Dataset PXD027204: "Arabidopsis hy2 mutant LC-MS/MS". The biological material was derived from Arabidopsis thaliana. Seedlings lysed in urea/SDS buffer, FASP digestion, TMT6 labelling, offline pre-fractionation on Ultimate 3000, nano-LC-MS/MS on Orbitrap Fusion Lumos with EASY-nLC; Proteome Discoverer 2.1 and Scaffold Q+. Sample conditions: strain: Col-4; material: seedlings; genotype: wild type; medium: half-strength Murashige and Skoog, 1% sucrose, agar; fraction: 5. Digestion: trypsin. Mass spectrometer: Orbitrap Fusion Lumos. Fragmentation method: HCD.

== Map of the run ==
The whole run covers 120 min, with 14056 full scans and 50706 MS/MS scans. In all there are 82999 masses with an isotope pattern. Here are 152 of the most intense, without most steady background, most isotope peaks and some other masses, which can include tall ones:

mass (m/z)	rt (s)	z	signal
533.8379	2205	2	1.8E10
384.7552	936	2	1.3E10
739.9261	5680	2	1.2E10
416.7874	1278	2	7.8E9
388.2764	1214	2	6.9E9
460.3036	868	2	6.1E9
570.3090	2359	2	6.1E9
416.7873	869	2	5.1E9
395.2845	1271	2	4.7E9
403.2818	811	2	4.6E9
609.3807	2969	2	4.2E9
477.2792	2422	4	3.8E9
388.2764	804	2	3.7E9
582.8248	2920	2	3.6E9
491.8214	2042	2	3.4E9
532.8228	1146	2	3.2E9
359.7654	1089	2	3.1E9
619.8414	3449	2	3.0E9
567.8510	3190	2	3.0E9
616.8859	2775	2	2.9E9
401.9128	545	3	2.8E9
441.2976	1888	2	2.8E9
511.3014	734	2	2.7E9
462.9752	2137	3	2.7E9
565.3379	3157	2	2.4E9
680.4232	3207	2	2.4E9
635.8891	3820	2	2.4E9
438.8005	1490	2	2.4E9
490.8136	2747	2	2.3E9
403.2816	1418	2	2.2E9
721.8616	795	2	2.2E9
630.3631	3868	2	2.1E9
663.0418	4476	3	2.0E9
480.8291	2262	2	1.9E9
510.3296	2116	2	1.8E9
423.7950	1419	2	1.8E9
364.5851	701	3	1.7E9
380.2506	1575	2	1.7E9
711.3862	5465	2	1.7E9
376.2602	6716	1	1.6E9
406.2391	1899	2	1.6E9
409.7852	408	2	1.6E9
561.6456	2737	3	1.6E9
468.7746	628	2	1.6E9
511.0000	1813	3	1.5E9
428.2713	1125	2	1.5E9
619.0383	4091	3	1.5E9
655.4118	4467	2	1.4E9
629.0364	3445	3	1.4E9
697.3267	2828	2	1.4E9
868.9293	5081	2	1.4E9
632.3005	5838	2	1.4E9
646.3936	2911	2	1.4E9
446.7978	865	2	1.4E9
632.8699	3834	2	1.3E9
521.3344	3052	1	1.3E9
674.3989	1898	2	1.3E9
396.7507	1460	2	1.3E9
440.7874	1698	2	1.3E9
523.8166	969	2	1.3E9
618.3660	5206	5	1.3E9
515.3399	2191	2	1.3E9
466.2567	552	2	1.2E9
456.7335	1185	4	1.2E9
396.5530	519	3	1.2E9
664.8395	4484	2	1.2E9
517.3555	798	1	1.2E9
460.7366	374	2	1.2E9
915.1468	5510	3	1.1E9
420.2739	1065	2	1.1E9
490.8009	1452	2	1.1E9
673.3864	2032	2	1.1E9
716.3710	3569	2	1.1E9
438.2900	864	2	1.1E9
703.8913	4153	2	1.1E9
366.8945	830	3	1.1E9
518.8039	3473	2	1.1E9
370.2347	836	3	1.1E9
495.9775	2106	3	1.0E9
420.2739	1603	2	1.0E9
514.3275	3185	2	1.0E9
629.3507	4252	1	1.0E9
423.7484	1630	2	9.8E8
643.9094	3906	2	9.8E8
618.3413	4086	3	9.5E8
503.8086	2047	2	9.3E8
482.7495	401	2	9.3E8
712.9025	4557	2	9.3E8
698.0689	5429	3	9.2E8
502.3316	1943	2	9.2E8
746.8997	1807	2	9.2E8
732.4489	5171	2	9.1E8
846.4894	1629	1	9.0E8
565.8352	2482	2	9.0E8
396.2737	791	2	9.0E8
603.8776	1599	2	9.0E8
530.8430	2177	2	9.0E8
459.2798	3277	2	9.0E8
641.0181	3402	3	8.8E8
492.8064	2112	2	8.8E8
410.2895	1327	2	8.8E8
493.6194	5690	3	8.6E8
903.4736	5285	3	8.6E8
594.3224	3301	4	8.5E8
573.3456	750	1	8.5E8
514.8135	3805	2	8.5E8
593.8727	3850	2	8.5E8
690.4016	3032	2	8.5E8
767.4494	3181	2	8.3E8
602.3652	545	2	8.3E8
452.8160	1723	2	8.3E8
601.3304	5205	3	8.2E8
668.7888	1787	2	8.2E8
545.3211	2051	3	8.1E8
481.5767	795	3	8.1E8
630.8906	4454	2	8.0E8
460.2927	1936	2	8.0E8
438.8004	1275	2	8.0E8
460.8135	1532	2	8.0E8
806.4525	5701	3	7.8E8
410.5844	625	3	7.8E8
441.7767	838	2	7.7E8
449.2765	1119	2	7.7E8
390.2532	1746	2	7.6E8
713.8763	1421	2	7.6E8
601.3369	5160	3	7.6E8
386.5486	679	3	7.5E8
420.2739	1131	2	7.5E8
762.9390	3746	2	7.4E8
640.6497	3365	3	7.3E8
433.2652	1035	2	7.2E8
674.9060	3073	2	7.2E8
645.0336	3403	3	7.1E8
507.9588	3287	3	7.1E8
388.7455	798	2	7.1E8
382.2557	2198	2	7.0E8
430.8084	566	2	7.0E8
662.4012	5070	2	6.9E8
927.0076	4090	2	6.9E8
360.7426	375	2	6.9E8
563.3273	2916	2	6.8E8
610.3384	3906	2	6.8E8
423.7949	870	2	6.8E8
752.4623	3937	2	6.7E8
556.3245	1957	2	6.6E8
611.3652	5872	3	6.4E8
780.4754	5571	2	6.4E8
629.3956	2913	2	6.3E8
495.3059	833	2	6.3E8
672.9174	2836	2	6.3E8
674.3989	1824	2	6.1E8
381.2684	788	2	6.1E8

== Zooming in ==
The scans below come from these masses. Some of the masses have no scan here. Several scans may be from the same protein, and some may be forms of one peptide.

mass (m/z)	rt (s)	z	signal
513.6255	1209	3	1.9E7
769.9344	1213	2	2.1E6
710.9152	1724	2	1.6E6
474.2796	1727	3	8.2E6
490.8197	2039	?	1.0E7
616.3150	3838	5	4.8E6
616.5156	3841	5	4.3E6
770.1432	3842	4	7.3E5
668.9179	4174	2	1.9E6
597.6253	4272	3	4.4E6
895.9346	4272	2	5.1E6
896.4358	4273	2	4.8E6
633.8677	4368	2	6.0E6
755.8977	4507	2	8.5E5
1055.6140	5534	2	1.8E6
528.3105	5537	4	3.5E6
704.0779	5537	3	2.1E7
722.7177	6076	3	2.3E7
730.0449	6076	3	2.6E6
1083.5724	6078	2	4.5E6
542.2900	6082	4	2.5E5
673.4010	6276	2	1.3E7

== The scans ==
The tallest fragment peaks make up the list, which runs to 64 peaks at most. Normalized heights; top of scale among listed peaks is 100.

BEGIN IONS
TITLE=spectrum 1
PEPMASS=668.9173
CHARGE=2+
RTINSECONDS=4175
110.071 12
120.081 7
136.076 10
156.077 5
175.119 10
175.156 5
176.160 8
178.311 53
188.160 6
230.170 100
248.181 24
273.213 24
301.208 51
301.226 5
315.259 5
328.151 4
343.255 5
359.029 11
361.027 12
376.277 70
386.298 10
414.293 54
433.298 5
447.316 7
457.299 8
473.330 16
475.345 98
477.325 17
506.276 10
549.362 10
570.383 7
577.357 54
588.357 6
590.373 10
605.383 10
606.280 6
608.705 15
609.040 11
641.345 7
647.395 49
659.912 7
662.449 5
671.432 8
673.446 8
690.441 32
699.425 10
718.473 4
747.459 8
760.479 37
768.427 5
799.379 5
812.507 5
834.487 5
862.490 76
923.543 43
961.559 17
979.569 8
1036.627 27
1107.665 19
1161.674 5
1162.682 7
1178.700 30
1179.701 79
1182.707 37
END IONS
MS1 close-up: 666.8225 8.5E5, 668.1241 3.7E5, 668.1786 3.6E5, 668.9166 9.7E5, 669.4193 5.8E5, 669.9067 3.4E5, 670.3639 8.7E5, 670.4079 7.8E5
Top candidate: [TMT6plex]-ALYLGDVK[TMT6plex]
Estimated confidence: almost certain, 99%
Close rivals: none
Source protein: Coatomer subunit alpha-2 (At2g21390, Q9SJT9) (or a close relative)
Ion assignments:
imm(Y)	136.076
cleaved tag	230.170
a1+	273.213
b1+	301.208
y1+	376.277
a2+	386.298
b2+	414.293
y2+	475.345
a3+	549.362
b3+	577.357
y3+	590.373
y4+	647.395
precursor-H2O++	659.912
a4+	662.449
b4+	690.441
b5+	747.459
y5+	760.479
b6+	862.490
y6+	923.543
b7+	961.559
y7+	1036.627

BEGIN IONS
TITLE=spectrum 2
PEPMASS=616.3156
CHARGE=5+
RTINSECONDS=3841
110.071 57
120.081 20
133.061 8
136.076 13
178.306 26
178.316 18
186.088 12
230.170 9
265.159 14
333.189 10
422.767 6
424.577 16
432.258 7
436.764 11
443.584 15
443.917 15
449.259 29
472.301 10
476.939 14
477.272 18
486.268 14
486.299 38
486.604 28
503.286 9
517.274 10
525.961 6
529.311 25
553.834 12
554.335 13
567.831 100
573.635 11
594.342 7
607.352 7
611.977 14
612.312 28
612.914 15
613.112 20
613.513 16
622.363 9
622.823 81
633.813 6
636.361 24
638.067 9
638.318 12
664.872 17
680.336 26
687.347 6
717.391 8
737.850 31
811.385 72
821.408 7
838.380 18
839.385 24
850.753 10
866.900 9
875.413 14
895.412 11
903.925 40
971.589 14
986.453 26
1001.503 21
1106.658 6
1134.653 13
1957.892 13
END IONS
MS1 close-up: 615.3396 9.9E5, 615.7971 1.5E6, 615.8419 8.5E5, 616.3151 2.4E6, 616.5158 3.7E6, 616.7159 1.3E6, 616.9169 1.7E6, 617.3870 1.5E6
Top candidate: [TMT6plex]-RPFELVYHGQFDDSRPSSNSPVTGR
Estimated confidence: almost certain, 99%
Close rivals: none
Source protein: Thioredoxin domain-containing protein (AXX17_At1g22400, A0A178WFY6)
Ion assignments:
imm(H)	110.071
imm(F)	120.081
imm(Y)	136.076
int. GQ	186.088
cleaved tag	230.170
y5++	265.159
y3+	333.189
b8+++	424.577
y4+	432.258
b5++	436.764
b9+++	443.584
b9+++ M+1	443.917
b10+++	486.268
b6++	486.299
y5+	529.311
b7++	567.831
b12+++	573.635
b13+++	611.977
b13+++ M+1	612.312
precursor-NH3^5	612.914
precursor-NH3^5 M+1	613.112
y12++	622.823
b8++	636.361
b9++	664.872
y13++	680.336
y14++	737.850
y15++	811.385
b19+++	821.408
y16-NH3++	866.900
y16++	875.413
y17-NH3++	895.412
y17++	903.925
b6+	971.589
y10+	1001.503
a7+	1106.658
b7+	1134.653

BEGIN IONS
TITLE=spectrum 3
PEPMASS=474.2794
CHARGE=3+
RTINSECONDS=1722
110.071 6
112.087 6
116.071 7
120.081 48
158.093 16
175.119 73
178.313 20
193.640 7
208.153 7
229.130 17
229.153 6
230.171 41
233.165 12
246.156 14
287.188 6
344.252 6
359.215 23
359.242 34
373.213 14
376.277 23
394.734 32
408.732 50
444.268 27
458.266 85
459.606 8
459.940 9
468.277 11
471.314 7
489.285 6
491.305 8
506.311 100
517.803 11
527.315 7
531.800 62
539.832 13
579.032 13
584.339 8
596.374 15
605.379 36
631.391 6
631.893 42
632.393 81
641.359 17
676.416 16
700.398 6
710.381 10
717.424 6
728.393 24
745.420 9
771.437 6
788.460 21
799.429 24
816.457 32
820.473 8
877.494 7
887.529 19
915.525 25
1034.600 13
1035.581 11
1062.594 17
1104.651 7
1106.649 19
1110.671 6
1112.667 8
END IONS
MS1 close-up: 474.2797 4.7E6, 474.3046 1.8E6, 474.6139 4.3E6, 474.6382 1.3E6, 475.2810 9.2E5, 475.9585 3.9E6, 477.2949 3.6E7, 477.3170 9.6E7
Top candidate: [TMT6plex]-RGTGGSAVFIAR
Estimated confidence: almost certain, 99%
Close rivals: none
Source protein: Coatomer subunit alpha-2 (At2g21390, Q9SJT9) (or a close relative)
Ion assignments:
imm(R-NH3)	112.087
imm(F)	120.081
y1-NH3+	158.093
y1+	175.119
b1++	193.640
y2-NH3+	229.130
cleaved tag	230.171
y2+	246.156
y3+	359.242
b6++	373.213
b7++	408.732
b8++	458.266
precursor-H2O+++	468.277
y4-NH3+	489.285
y4+	506.311
b3-NH3+	527.315
b9++	531.800
b4-NH3+	584.339
y5+	605.379
b5-NH3+	641.359
y6+	676.416
a6+	717.424
b6-NH3+	728.393
b6+	745.420
a7+	788.460
b7-NH3+	799.429
b7+	816.457
y8+	820.473
y9+	877.494
a8+	887.529
b8+	915.525
a9+	1034.600
b9+	1062.594

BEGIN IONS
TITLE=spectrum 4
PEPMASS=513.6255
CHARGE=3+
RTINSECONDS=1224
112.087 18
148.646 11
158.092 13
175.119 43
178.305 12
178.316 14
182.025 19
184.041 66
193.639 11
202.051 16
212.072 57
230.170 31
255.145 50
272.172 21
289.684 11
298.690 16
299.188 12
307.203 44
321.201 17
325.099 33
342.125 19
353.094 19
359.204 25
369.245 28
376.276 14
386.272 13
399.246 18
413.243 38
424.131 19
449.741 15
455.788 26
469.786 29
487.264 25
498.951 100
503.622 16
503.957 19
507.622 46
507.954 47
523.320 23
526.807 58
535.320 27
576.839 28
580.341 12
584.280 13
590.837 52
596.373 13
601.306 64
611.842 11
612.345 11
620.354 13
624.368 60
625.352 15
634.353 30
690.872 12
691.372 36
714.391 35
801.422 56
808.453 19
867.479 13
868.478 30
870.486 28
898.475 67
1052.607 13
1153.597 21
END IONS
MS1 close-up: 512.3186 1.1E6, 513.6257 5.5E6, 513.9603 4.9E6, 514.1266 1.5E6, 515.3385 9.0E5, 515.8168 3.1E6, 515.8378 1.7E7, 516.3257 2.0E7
Top candidate: [TMT6plex]-RPGTPSLNQSPR
Estimated confidence: almost certain, 99%
Close rivals: none
Source protein: Coatomer subunit alpha-2 (At2g21390, Q9SJT9) (or a close relative)
Ion assignments:
imm(R-NH3)	112.087
y1-NH3+	158.092
y1+	175.119
b1++	193.639
cleaved tag	230.170
y2-NH3+	255.145
y2+	272.172
b4++	321.201
y3+	359.204
b1+	386.272
b6++	413.243
y8++	449.741
b7++	469.786
y4+	487.264
precursor-H2O+++	507.622
precursor-NH3+++	507.954
b3-NH3+	523.320
b8++	526.807
y5-NH3+	584.280
b9++	590.837
y5+	601.306
b4-NH3+	624.368
b10-H2O++	625.352
b10++	634.353
y6+	714.391
y7+	801.422
b6-NH3+	808.453
y8+	898.475
b8+	1052.607
y11+	1153.597

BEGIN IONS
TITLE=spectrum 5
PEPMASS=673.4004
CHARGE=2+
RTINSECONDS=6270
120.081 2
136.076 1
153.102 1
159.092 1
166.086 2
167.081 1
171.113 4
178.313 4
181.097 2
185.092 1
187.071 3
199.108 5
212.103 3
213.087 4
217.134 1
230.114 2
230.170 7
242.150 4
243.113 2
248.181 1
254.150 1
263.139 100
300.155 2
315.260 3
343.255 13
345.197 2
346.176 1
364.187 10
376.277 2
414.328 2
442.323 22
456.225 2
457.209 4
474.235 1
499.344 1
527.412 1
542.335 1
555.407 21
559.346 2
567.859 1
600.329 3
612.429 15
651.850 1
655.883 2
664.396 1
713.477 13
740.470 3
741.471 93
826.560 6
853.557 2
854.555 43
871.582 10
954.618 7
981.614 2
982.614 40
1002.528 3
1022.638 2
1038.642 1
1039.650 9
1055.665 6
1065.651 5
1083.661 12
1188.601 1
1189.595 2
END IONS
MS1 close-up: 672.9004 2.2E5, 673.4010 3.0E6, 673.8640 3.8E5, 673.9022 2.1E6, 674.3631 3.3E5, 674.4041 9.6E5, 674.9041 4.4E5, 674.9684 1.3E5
Top candidate: [TMT6plex]-LVLGELQTPF
Estimated confidence: almost certain, 99%
Close rivals: none
Source protein: Coatomer subunit alpha-2 (At2g21390, Q9SJT9) (or a close relative)
Ion assignments:
imm(F)	120.081
y1+	166.086
int. LG	171.113
int. TP-H2O	181.097
int. GE	187.071
int. TP	199.108
int. QT-H2O	212.103
int. QT	230.114
cleaved tag	230.170
int. LQ	242.150
y2+	263.139
int. LGE	300.155
a1+	315.260
b1+	343.255
y3-H2O+	346.176
y3+	364.187
a2+	414.328
b2+	442.323
y4-H2O+	474.235
a3+	527.412
b3+	555.407
b4+	612.429
precursor-H2O++	664.396
a5+	713.477
b5+	741.471
a6+	826.560
b6+	854.555
a7+	954.618
b7+	982.614
a8+	1055.665
b8-H2O+	1065.651
b8+	1083.661

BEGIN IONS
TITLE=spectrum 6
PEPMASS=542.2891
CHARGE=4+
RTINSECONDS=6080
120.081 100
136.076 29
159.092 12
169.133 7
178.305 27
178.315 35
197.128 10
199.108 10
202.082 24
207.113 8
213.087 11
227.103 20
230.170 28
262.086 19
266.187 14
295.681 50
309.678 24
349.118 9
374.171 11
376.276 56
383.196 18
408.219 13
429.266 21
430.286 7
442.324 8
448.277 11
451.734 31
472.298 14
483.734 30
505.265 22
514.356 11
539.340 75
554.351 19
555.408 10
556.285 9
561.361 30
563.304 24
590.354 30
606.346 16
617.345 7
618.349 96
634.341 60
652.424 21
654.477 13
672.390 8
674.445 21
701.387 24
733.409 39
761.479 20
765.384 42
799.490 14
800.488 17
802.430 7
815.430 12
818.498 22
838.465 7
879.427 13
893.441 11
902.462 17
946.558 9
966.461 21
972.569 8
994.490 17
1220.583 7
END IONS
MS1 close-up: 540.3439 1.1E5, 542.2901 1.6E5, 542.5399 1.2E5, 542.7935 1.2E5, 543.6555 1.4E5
Top candidate: [TMT6plex]-EFGAVC[Carbamidomethyl]TPEFFLYK[TMT6plex]
Estimated confidence: almost certain, 99%
Close rivals: none
Source protein: Thioredoxin domain-containing protein (AXX17_At1g22400, A0A178WFY6)
Ion assignments:
imm(F)	120.081
imm(Y)	136.076
cleaved tag	230.170
int. PEF	374.171
y1+	376.276
y2+	539.340
b3+	563.304
a4+	606.346
b4+	634.341
y3+	652.424
b5+	733.409
y4+	799.490
y11++	802.430
b6+	893.441
y5+	946.558
b7+	994.490
b9+	1220.583

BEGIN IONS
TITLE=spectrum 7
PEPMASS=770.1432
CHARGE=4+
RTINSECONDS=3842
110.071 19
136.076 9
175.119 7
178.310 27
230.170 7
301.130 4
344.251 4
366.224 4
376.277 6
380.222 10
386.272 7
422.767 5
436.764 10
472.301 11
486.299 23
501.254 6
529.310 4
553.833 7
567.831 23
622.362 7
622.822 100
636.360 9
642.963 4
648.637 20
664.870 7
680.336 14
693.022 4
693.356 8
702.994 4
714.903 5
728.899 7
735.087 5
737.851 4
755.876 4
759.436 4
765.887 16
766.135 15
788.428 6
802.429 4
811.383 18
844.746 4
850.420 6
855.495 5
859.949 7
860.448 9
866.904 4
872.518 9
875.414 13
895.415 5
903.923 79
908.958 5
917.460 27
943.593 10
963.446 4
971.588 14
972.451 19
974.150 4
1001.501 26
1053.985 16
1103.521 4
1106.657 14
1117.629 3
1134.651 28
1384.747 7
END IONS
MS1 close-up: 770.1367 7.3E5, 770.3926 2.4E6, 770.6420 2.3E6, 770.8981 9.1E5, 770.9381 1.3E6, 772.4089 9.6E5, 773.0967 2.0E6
Same neutral mass as scan 2, at another charge and at about the same time. Shared peaks include that scan's y5+, y10+, y12++, y13++, y14++, y15++, y16++ and y17++.
Top candidate: [TMT6plex]-RPFELVYHGQFDDSRPSSNSPVTGR
Estimated confidence: almost certain, 99%
Close rivals: none
Source protein: Thioredoxin domain-containing protein (AXX17_At1g22400, A0A178WFY6)
Ion assignments:
imm(H)	110.071
imm(Y)	136.076
y1+	175.119
cleaved tag	230.170
int. YH	301.130
b4++	380.222
b1+	386.272
b5++	436.764
b6++	486.299
y10++	501.254
y5+	529.310
b7++	567.831
y12++	622.822
b8++	636.360
y18+++	648.637
b9++	664.870
y13++	680.336
b15+++	693.022
b15+++ M+1	693.356
y19+++	702.994
b10++	728.899
y14++	737.851
b4+	759.436
precursor-NH3++++	765.887
precursor-NH3++++ M+1	766.135
b11++	802.429
y15++	811.383
b20+++	850.420
b5-NH3+	855.495
b12++	859.949
b12++ M+1	860.448
y16-NH3++	866.904
b5+	872.518
y16++	875.414
y17-NH3++	895.415
y17++	903.923
b13++	917.460
a6+	943.593
y18-H2O++	963.446
b6+	971.588
y18++	972.451
y10+	1001.501
y19++	1053.985
y20++	1103.521
a7+	1106.657
b7-NH3+	1117.629
b7+	1134.651

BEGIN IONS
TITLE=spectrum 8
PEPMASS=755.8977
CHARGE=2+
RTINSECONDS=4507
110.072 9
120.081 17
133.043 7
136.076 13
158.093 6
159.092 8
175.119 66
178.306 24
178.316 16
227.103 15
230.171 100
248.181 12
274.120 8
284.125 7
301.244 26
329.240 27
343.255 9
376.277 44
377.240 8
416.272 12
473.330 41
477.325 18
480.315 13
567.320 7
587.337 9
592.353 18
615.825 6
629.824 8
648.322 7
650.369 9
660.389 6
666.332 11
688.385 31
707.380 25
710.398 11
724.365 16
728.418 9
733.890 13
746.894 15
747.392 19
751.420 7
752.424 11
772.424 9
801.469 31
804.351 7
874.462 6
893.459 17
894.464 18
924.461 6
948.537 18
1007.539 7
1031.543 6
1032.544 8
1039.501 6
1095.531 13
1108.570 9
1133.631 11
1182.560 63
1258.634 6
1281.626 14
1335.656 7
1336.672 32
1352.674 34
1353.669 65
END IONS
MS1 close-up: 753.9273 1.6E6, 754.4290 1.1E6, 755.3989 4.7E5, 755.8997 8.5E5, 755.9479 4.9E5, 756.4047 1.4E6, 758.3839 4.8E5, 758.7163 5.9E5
Top candidate: [TMT6plex]-VSGNTIFC[Carbamidomethyl]LDR
Estimated confidence: almost certain, 99%
Close rivals: none
Source protein: Coatomer subunit alpha-2 (At2g21390, Q9SJT9) (or a close relative)
Ion assignments:
imm(F)	120.081
imm(C(cam))	133.043
y1-NH3+	158.093
y1+	175.119
cleaved tag	230.171
a1+	301.244
b1+	329.240
b2+	416.272
b4+	587.337
a5+	660.389
b5+	688.385
precursor-H2O++	746.894
precursor-NH3++	747.392
b6+	801.469
y7+	924.461
b7+	948.537
y9+	1095.531
b8+	1108.570
y10+	1182.560
b10+	1336.672
Probable co-eluting peptide: [TMT6plex]-IHYETTGPEIWDDTK[TMT6plex]/3 at m/z 755.06, with y1+ 376.277, y2+ 477.325, b2+ 480.315, y3+ 592.353, y4+ 707.380, b4+ 772.424, y5+ 893.459, b7+ 1031.543

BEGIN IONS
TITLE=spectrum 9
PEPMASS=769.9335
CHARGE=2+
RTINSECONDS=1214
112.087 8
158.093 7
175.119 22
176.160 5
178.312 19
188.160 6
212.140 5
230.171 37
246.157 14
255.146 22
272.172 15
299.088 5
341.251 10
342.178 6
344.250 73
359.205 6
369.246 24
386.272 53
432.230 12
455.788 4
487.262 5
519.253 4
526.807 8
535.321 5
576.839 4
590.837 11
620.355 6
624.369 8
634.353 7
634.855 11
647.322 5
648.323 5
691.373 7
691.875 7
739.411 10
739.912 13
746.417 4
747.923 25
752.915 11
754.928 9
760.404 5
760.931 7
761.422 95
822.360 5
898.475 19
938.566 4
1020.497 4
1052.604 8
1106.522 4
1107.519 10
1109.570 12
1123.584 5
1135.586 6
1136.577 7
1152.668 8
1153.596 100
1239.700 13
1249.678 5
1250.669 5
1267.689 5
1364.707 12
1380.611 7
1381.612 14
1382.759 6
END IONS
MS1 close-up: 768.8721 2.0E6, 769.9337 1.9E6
Same neutral mass as scan 4, in a different charge state and at about the same time. Recurring here: that scan's b9++, b10++, y1+, y2+, y3+, y4+, y8+ and y11+.
Top candidate: [TMT6plex]-RPGTPSLNQSPR
Estimated confidence: almost certain, 99%
Close rivals: none
Source protein: Coatomer subunit alpha-2 (At2g21390, Q9SJT9) (or a close relative)
Ion assignments:
imm(R-NH3)	112.087
y1-NH3+	158.093
y1+	175.119
cleaved tag	230.171
y2-NH3+	255.146
y2+	272.172
y3-NH3+	342.178
y3+	359.205
b1+	386.272
y4+	487.262
b8++	526.807
b9++	590.837
b4-NH3+	624.369
b10++	634.353
b10++ M+1	634.855
precursor-H2O++	760.931
precursor-NH3++	761.422
y8+	898.475
b7+	938.566
b8+	1052.604
y11-H2O+	1135.586
y11-NH3+	1136.577
y11+	1153.596
a10+	1239.700
b10-H2O+	1249.678
b10-NH3+	1250.669
b10+	1267.689

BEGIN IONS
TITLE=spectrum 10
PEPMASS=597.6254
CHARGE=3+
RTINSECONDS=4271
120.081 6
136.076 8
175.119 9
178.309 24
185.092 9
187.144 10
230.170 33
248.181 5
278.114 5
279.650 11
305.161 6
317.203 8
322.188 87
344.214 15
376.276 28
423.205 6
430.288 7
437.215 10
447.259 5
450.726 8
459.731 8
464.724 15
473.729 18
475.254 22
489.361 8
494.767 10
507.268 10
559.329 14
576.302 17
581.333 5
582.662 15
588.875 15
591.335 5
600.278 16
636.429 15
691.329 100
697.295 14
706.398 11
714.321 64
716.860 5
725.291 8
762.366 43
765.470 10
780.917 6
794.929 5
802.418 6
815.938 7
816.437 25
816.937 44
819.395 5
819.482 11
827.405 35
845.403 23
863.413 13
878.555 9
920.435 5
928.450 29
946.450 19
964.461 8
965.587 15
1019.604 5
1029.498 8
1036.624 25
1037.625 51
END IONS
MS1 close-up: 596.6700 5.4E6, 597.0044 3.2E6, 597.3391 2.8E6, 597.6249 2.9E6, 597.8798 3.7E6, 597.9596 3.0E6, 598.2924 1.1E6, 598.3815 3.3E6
Top candidate: [TMT6plex]-NMTDATTLNYDFR
Estimated confidence: almost certain, 99%
Close rivals: none
Source protein: Coatomer subunit alpha-2 (At2g21390, Q9SJT9)
Ion assignments:
imm(F)	120.081
imm(Y)	136.076
y1+	175.119
cleaved tag	230.170
int. NY	278.114
y2-NH3+	305.161
y2+	322.188
b1+	344.214
y3+	437.215
a2+	447.259
b2+	475.254
b3+	576.302
y4+	600.278
b4+	691.329
y5-NH3+	697.295
y5+	714.321
b5+	762.366
y6+	827.405
b6-H2O+	845.403
b6+	863.413
y7+	928.450
b7-H2O+	946.450
b7+	964.461
y8+	1029.498

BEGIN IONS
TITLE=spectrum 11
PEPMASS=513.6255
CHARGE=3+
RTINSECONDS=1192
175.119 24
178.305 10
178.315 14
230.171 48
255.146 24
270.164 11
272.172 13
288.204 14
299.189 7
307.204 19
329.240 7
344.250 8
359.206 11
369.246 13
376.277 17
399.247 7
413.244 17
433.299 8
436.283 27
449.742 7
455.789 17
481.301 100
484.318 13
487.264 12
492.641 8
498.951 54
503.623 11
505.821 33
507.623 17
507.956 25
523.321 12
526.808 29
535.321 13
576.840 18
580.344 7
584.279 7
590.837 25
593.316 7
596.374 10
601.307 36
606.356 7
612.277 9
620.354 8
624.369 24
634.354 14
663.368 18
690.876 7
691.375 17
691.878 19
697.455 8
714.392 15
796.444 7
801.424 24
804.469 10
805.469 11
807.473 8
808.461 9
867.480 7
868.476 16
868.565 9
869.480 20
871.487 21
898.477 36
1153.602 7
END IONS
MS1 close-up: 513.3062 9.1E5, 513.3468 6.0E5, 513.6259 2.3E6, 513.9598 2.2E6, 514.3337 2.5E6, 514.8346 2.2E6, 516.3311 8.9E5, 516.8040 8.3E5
The same precursor as scan 4. The peaks in common include scan 4's y3+, y4+, y5+, y6+, y7+, y8+, y8++ and y11+.
Top candidate: [TMT6plex]-RPGTPSLNQSPR
Estimated confidence: almost certain, 99%
Close rivals: none
Source protein: Coatomer subunit alpha-2 (At2g21390, Q9SJT9) (or a close relative)
Ion assignments:
y1+	175.119
cleaved tag	230.171
y2-NH3+	255.146
y2+	272.172
y3+	359.206
b6++	413.244
y8++	449.742
y4+	487.264
precursor-H2O+++	507.623
precursor-NH3+++	507.956
b3-NH3+	523.321
b8++	526.808
y5-NH3+	584.279
b9++	590.837
y5+	601.307
b4-NH3+	624.369
b10++	634.354
y6+	714.392
y7+	801.424
b6-H2O+	807.473
b6-NH3+	808.461
y8+	898.477
y11+	1153.602

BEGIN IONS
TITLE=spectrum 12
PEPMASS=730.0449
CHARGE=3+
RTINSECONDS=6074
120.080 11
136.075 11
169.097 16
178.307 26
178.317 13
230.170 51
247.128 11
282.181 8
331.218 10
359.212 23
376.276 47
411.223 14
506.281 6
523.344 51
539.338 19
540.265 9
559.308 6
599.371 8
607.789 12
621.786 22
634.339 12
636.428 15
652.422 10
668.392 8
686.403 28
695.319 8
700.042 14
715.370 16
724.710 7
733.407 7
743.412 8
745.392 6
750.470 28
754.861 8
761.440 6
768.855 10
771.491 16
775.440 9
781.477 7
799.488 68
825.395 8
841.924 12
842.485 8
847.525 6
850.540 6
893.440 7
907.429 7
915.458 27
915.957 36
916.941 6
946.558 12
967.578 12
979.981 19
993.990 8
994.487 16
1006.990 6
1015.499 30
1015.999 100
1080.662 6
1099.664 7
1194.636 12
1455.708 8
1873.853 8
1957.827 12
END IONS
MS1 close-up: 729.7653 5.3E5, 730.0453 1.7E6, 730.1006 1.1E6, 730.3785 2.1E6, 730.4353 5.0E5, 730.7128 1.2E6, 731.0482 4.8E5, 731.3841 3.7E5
Relative to scan 6, the neutral mass is about 21.99 Da heavier. Shared peaks include scan 6's b5+, b6+, b7+, y1+, y2+, y3+, y4+ and y5+.
Top candidate: [TMT6plex]-EFGAVC[Carbamidomethyl]TPEFFLYK[TMT6plex], carrying a sodium ion in place of a proton (+21.982 Da) at an undetermined site
Estimated confidence: highly likely, 90%
Close rivals: none
Source protein: Thioredoxin domain-containing protein (AXX17_At1g22400, A0A178WFY6)
Ion assignments:
imm(F)	120.080
imm(Y)	136.075
cleaved tag	230.170
a1+	331.218
b1+	359.212
y1+	376.276
b2+	506.281
y2+	539.338
b4+	634.339
y3+	652.422
b5+	733.407
y4-H2O+	781.477
y4+	799.488
y12++	841.924
b6+	893.440
y13++	915.458
y13++ M+1	915.957
y5+	946.558
b7+	994.487
y7+	1194.636
y9+	1455.708

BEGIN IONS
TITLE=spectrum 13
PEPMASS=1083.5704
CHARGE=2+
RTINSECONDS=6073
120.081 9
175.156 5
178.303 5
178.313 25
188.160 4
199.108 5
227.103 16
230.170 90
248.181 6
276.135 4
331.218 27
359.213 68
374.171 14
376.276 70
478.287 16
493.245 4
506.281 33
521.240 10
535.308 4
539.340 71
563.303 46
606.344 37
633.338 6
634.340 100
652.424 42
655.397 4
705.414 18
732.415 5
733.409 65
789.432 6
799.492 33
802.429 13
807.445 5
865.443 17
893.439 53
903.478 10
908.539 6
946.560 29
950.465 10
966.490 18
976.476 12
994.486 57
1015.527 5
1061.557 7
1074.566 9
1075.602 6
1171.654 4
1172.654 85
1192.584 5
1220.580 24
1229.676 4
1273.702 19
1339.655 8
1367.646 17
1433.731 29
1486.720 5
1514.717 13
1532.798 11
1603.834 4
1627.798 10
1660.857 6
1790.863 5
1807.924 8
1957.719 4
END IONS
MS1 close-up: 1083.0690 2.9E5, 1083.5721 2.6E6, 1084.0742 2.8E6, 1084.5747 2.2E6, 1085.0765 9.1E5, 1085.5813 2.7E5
Same neutral mass as scan 6, at another charge and at about the same time. Shared peaks include that scan's b7+, b9+, y1+, y2+, y3+, y4+, y5+ and y11++.
Top candidate: [TMT6plex]-EFGAVC[Carbamidomethyl]TPEFFLYK[TMT6plex]
Estimated confidence: almost certain, 99%
Close rivals: none
Source protein: Thioredoxin domain-containing protein (AXX17_At1g22400, A0A178WFY6)
Ion assignments:
imm(F)	120.081
int. TP	199.108
int. PE	227.103
cleaved tag	230.170
int. FGA	276.135
a1+	331.218
b1+	359.213
int. PEF	374.171
y1+	376.276
a2+	478.287
b2+	506.281
int. PEFF	521.240
a3+	535.308
y2+	539.340
b3+	563.303
a4+	606.344
b4+	634.340
y3+	652.424
a5+	705.414
b5+	733.409
y4+	799.492
y11++	802.429
a6+	865.443
b6+	893.439
y5+	946.560
a7+	966.490
b7-H2O+	976.476
b7+	994.486
precursor-H2O++	1074.566
y6+	1075.602
y7+	1172.654
a9+	1192.584
b9+	1220.580
y8+	1273.702
a10+	1339.655
b10+	1367.646
y9+	1433.731
a11+	1486.720
b11+	1514.717
y10+	1532.798
y11+	1603.834
b12+	1627.798
y12+	1660.857
b13+	1790.863
y13+	1807.924

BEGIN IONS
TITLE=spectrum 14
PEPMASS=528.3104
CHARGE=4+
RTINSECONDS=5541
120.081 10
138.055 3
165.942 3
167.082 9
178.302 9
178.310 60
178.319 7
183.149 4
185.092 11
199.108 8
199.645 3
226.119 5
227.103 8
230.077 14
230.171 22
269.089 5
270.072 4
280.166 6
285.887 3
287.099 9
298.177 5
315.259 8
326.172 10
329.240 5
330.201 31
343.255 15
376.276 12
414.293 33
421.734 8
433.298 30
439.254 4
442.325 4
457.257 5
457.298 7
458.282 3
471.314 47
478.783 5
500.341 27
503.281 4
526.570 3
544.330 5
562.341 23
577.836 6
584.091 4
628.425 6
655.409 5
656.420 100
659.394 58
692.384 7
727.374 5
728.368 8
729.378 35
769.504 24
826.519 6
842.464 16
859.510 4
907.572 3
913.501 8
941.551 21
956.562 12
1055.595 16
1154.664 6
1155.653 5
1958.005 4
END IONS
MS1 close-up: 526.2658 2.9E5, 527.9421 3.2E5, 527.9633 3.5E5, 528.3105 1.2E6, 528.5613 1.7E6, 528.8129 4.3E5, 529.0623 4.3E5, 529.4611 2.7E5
Top candidate: [TMT6plex]-LAIELGDNVPSLPEGK[TMT6plex]
Estimated confidence: almost certain, 99%
Close rivals: none
Source protein: Coatomer subunit alpha-2 (At2g21390, Q9SJT9)
Ion assignments:
int. PS-H2O	167.082
int. PS	185.092
int. PE-CO	199.108
int. PE	227.103
int. DN	230.077
cleaved tag	230.171
int. PSL-H2O	280.166
int. GDN	287.099
int. PSL	298.177
a1+	315.259
y4++	330.201
b1+	343.255
y1+	376.276
b2+	414.293
y2+	433.298
y7++	478.783
y3-H2O+	544.330
y3+	562.341
a4+	628.425
b4+	656.420
y4+	659.394
b5+	769.504
b6+	826.519
y6+	859.510
b7+	941.551
y7+	956.562
b8+	1055.595
b9+	1154.664

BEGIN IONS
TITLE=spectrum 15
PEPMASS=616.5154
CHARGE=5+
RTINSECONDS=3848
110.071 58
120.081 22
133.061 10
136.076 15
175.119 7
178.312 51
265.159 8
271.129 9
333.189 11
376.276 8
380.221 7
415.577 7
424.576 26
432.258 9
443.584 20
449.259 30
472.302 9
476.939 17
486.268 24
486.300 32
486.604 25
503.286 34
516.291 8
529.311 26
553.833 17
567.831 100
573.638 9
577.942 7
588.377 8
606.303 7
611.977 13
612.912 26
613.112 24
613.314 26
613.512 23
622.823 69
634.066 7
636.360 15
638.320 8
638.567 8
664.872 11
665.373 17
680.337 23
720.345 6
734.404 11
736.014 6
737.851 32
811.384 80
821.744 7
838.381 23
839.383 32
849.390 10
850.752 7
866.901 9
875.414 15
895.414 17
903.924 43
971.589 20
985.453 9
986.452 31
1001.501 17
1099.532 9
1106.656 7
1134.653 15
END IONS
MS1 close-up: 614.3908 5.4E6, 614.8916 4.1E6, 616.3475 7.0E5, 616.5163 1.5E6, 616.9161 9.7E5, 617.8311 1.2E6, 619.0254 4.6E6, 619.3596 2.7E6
Top candidate: [TMT6plex]-RPFELVYHGQFDDSRPSSNSPVTGR with an M+1 precursor
Estimated confidence: almost certain, 99%
Close rivals: none
Source protein: Thioredoxin domain-containing protein (AXX17_At1g22400, A0A178WFY6)
Ion assignments:
imm(H)	110.071
imm(F)	120.081
imm(Y)	136.076
y1+	175.119
y5++	265.159
y3+	333.189
b4++	380.221
b8+++	424.576
y4+	432.258
b9+++	443.584
b10+++	486.268
b6++	486.300
b10+++ M+1	486.604
y5+	529.311
b7++	567.831
b12+++	573.638
b13+++	611.977
precursor-NH3^5	612.912
precursor-NH3^5 M+1	613.112
precursor-NH3^5 M+2	613.314
precursor-NH3^5 M+3	613.512
y12++	622.823
b8++	636.360
b9++	664.872
b9++ M+1	665.373
y13++	680.337
y20+++	736.014
y14++	737.851
y15++	811.384
y16-NH3++	866.901
y16++	875.414
y17-NH3++	895.414
y17++	903.924
b6+	971.589
y10+	1001.501
a7+	1106.656
b7+	1134.653

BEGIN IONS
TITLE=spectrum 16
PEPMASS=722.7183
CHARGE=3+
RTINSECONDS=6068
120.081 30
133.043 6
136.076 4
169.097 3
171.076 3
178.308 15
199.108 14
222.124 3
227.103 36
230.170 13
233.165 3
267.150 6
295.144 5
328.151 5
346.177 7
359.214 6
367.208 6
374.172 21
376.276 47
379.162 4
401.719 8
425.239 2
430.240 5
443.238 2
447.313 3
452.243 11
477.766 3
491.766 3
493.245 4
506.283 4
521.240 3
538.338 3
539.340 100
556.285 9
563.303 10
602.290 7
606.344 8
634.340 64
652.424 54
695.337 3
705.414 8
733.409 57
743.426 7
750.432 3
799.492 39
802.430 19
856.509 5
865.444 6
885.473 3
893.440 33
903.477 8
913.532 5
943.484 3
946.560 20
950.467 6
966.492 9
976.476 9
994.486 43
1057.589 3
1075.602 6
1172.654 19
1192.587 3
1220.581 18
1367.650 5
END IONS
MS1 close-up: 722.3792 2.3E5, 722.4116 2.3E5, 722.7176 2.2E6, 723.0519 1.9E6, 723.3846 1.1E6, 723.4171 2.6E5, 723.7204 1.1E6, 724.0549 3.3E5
The same neutral mass as scan 6, at another charge and at about the same time. Shared peaks include scan 6's b7+, b9+, y1+, y2+, y3+, y4+, y5+ and y11++.
Top candidate: [TMT6plex]-EFGAVC[Carbamidomethyl]TPEFFLYK[TMT6plex]
Estimated confidence: almost certain, 99%
Close rivals: none
Source protein: Thioredoxin domain-containing protein (AXX17_At1g22400, A0A178WFY6)
Ion assignments:
imm(F)	120.081
imm(C(cam))	133.043
imm(Y)	136.076
int. TP	199.108
int. PE	227.103
cleaved tag	230.170
int. FF-CO	267.150
int. FF	295.144
int. TPE	328.151
b1+	359.214
int. PEF	374.172
y1+	376.276
b2+	506.283
int. PEFF	521.240
y2+	539.340
b3+	563.303
a4+	606.344
b4+	634.340
y3+	652.424
a5+	705.414
b5+	733.409
y4+	799.492
y11++	802.430
a6+	865.444
b6+	893.440
y5+	946.560
a7+	966.492
b7-H2O+	976.476
b7+	994.486
y6-H2O+	1057.589
y6+	1075.602
y7+	1172.654
a9+	1192.587
b9+	1220.581
b10+	1367.650

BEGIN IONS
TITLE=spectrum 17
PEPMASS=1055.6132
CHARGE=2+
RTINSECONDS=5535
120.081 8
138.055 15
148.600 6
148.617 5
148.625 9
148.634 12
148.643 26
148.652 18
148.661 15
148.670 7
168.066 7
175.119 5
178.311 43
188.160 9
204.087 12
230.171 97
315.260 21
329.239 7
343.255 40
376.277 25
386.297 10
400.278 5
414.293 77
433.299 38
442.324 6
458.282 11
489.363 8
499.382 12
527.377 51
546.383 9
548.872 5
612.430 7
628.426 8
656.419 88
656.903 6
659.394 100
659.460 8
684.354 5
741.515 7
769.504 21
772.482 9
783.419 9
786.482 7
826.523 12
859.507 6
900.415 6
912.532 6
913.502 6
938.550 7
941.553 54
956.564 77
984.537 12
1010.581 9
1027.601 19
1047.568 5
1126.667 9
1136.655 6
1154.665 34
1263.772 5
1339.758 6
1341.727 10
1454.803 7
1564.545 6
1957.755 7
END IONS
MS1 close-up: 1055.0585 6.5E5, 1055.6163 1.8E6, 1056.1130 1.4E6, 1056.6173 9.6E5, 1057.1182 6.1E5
Same neutral mass as scan 14, in a different charge state and at about the same time. Recurring here: that scan's b6+, b7+, b9+, y1+, y2+, y4+, y6+ and y7+.
Top candidate: [TMT6plex]-LAIELGDNVPSLPEGK[TMT6plex]
Estimated confidence: almost certain, 99%
Close rivals: none
Source protein: Coatomer subunit alpha-2 (At2g21390, Q9SJT9)
Ion assignments:
cleaved tag	230.171
a1+	315.260
b1+	343.255
y1+	376.277
a2+	386.297
b2+	414.293
y2+	433.299
a3+	499.382
b3+	527.377
a4+	628.426
b4+	656.419
y4+	659.394
b5+	769.504
y5+	772.482
y13-H2O++	783.419
b6+	826.523
y6+	859.507
y7-H2O+	938.550
b7+	941.553
y7+	956.564
a9+	1126.667
b9-H2O+	1136.655
b9+	1154.665
y11+	1341.727
y12+	1454.803

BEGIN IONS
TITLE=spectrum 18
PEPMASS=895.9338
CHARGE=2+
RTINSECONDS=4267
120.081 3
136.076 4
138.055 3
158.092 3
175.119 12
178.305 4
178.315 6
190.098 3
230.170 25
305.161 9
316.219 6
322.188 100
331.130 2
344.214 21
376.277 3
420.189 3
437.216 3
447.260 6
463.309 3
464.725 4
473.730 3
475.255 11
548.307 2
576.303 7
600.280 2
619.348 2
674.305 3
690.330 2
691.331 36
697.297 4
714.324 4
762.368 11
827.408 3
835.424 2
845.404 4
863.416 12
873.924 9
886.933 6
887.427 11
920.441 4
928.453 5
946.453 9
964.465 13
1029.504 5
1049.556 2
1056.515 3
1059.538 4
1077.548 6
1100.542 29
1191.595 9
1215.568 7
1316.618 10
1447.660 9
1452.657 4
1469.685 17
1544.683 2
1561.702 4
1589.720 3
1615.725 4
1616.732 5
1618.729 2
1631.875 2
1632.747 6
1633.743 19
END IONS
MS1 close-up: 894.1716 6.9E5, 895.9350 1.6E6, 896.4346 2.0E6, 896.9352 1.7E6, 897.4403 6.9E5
The same neutral mass as scan 10, at another charge and at about the same time. The peaks in common include that scan's y1+, y2+, y3+, y4+, y5+, y6+, y7+ and y8+.
Top candidate: [TMT6plex]-NMTDATTLNYDFR
Estimated confidence: almost certain, 99%
Close rivals: none
Source protein: Coatomer subunit alpha-2 (At2g21390, Q9SJT9)
Ion assignments:
imm(F)	120.081
imm(Y)	136.076
y1-NH3+	158.092
y1+	175.119
cleaved tag	230.170
y2-NH3+	305.161
a1+	316.219
y2+	322.188
b1+	344.214
y3-NH3+	420.189
y3+	437.216
a2+	447.260
b2+	475.255
a3+	548.307
b3+	576.303
y4+	600.280
b4-NH3+	674.305
b4+	691.331
y5-NH3+	697.297
y5+	714.324
b5+	762.368
y6+	827.408
a6+	835.424
b6-H2O+	845.404
b6+	863.416
precursor-H2O++	886.933
precursor-NH3++	887.427
y7+	928.453
b7-H2O+	946.453
b7+	964.465
y8+	1029.504
a8+	1049.556
b8-H2O+	1059.538
b8+	1077.548
y9+	1100.542
b9+	1191.595
y10+	1215.568
y11+	1316.618
y12+	1447.660
b11-NH3+	1452.657
b11+	1469.685

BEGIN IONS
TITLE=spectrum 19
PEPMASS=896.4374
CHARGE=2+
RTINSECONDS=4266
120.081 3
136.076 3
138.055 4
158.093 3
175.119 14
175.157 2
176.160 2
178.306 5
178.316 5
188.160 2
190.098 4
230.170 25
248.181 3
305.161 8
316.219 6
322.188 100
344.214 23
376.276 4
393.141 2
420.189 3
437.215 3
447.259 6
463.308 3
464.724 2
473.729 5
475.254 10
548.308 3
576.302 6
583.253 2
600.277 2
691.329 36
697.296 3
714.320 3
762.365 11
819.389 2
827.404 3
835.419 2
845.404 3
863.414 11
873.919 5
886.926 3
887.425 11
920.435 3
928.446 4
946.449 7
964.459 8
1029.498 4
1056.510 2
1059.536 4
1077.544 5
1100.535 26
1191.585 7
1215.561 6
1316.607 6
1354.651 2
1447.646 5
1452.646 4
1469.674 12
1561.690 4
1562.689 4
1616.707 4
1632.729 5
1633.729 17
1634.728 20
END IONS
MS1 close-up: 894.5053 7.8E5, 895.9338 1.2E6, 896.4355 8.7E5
Top candidate: [TMT6plex]-NMTDATTLNYDFR with an M+1 precursor
Estimated confidence: almost certain, 99%
Close rivals: none
Source protein: Coatomer subunit alpha-2 (At2g21390, Q9SJT9)
Ion assignments:
imm(F)	120.081
imm(Y)	136.076
y1-NH3+	158.093
y1+	175.119
cleaved tag	230.170
y2-NH3+	305.161
a1+	316.219
y2+	322.188
b1+	344.214
int. NYD	393.141
y3-NH3+	420.189
y3+	437.215
a2+	447.259
y7++	464.724
b2+	475.254
a3+	548.308
b3+	576.302
y4-NH3+	583.253
y4+	600.277
b4+	691.329
y5-NH3+	697.296
y5+	714.320
b5+	762.365
y6+	827.404
a6+	835.419
b6-H2O+	845.404
b6+	863.414
precursor-H2O++	886.926
precursor-NH3++	887.425
y7+	928.446
b7-H2O+	946.449
b7+	964.459
y8+	1029.498
b8-H2O+	1059.536
b8+	1077.544
y9+	1100.535
b9+	1191.585
y10+	1215.561
y11+	1316.607
b10+	1354.651
y12+	1447.646
b11-NH3+	1452.646
b11+	1469.674

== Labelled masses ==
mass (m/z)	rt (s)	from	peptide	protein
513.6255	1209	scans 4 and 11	[TMT6plex]-RPGTPSLNQSPR	At2g21390 (or a close relative)
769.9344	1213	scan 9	[TMT6plex]-RPGTPSLNQSPR	At2g21390 (or a close relative)
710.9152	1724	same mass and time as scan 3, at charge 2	[TMT6plex]-RGTGGSAVFIAR	At2g21390 (or a close relative)
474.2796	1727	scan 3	[TMT6plex]-RGTGGSAVFIAR	At2g21390 (or a close relative)
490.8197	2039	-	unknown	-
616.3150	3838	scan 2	[TMT6plex]-RPFELVYHGQFDDSRPSSNSPVTGR	Thioredoxin domain-containing protein (A0A178WFY6)
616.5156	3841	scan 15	[TMT6plex]-RPFELVYHGQFDDSRPSSNSPVTGR with an M+1 precursor	Thioredoxin domain-containing protein (A0A178WFY6)
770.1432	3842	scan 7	[TMT6plex]-RPFELVYHGQFDDSRPSSNSPVTGR	Thioredoxin domain-containing protein (A0A178WFY6)
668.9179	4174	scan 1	[TMT6plex]-ALYLGDVK[TMT6plex]	At2g21390 (or a close relative)
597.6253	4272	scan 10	[TMT6plex]-NMTDATTLNYDFR	At2g21390
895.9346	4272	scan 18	[TMT6plex]-NMTDATTLNYDFR	At2g21390
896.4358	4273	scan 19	[TMT6plex]-NMTDATTLNYDFR with an M+1 precursor	At2g21390
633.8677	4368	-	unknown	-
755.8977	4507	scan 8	[TMT6plex]-VSGNTIFC[Carbamidomethyl]LDR	At2g21390 (or a close relative)
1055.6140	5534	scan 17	[TMT6plex]-LAIELGDNVPSLPEGK[TMT6plex]	At2g21390
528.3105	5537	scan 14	[TMT6plex]-LAIELGDNVPSLPEGK[TMT6plex]	At2g21390
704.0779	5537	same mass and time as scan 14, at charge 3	[TMT6plex]-LAIELGDNVPSLPEGK[TMT6plex]	At2g21390
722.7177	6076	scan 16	[TMT6plex]-EFGAVC[Carbamidomethyl]TPEFFLYK[TMT6plex]	Thioredoxin domain-containing protein (A0A178WFY6)
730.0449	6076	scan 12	[TMT6plex]-EFGAVC[Carbamidomethyl]TPEFFLYK[TMT6plex], carrying a sodium ion in place of a proton (+21.982 Da) at an undetermined site	Thioredoxin domain-containing protein (A0A178WFY6)
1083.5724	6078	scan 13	[TMT6plex]-EFGAVC[Carbamidomethyl]TPEFFLYK[TMT6plex]	Thioredoxin domain-containing protein (A0A178WFY6)
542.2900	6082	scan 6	[TMT6plex]-EFGAVC[Carbamidomethyl]TPEFFLYK[TMT6plex]	Thioredoxin domain-containing protein (A0A178WFY6)
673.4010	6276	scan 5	[TMT6plex]-LVLGELQTPF	At2g21390 (or a close relative)

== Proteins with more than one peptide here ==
- Scans 1, 3, 4, 5, 8, 9, 10, 11, 14, 17, 18 and 19: 7 peptides of Coatomer subunit alpha-2 (At2g21390, Q9SJT9). These scans cover residues 358-369, 412-423, 483-492, 575-585, 738-745, 776-791 and 1145-1157 of its 1218 residues. 5 of the peptides could also come from a close relative.
- Scans 2, 6, 7, 12, 13, 15 and 16: 2 peptides of Thioredoxin domain-containing protein (AXX17_At1g22400, A0A178WFY6). These scans cover residues 175-188 and 193-217 of its 271 residues.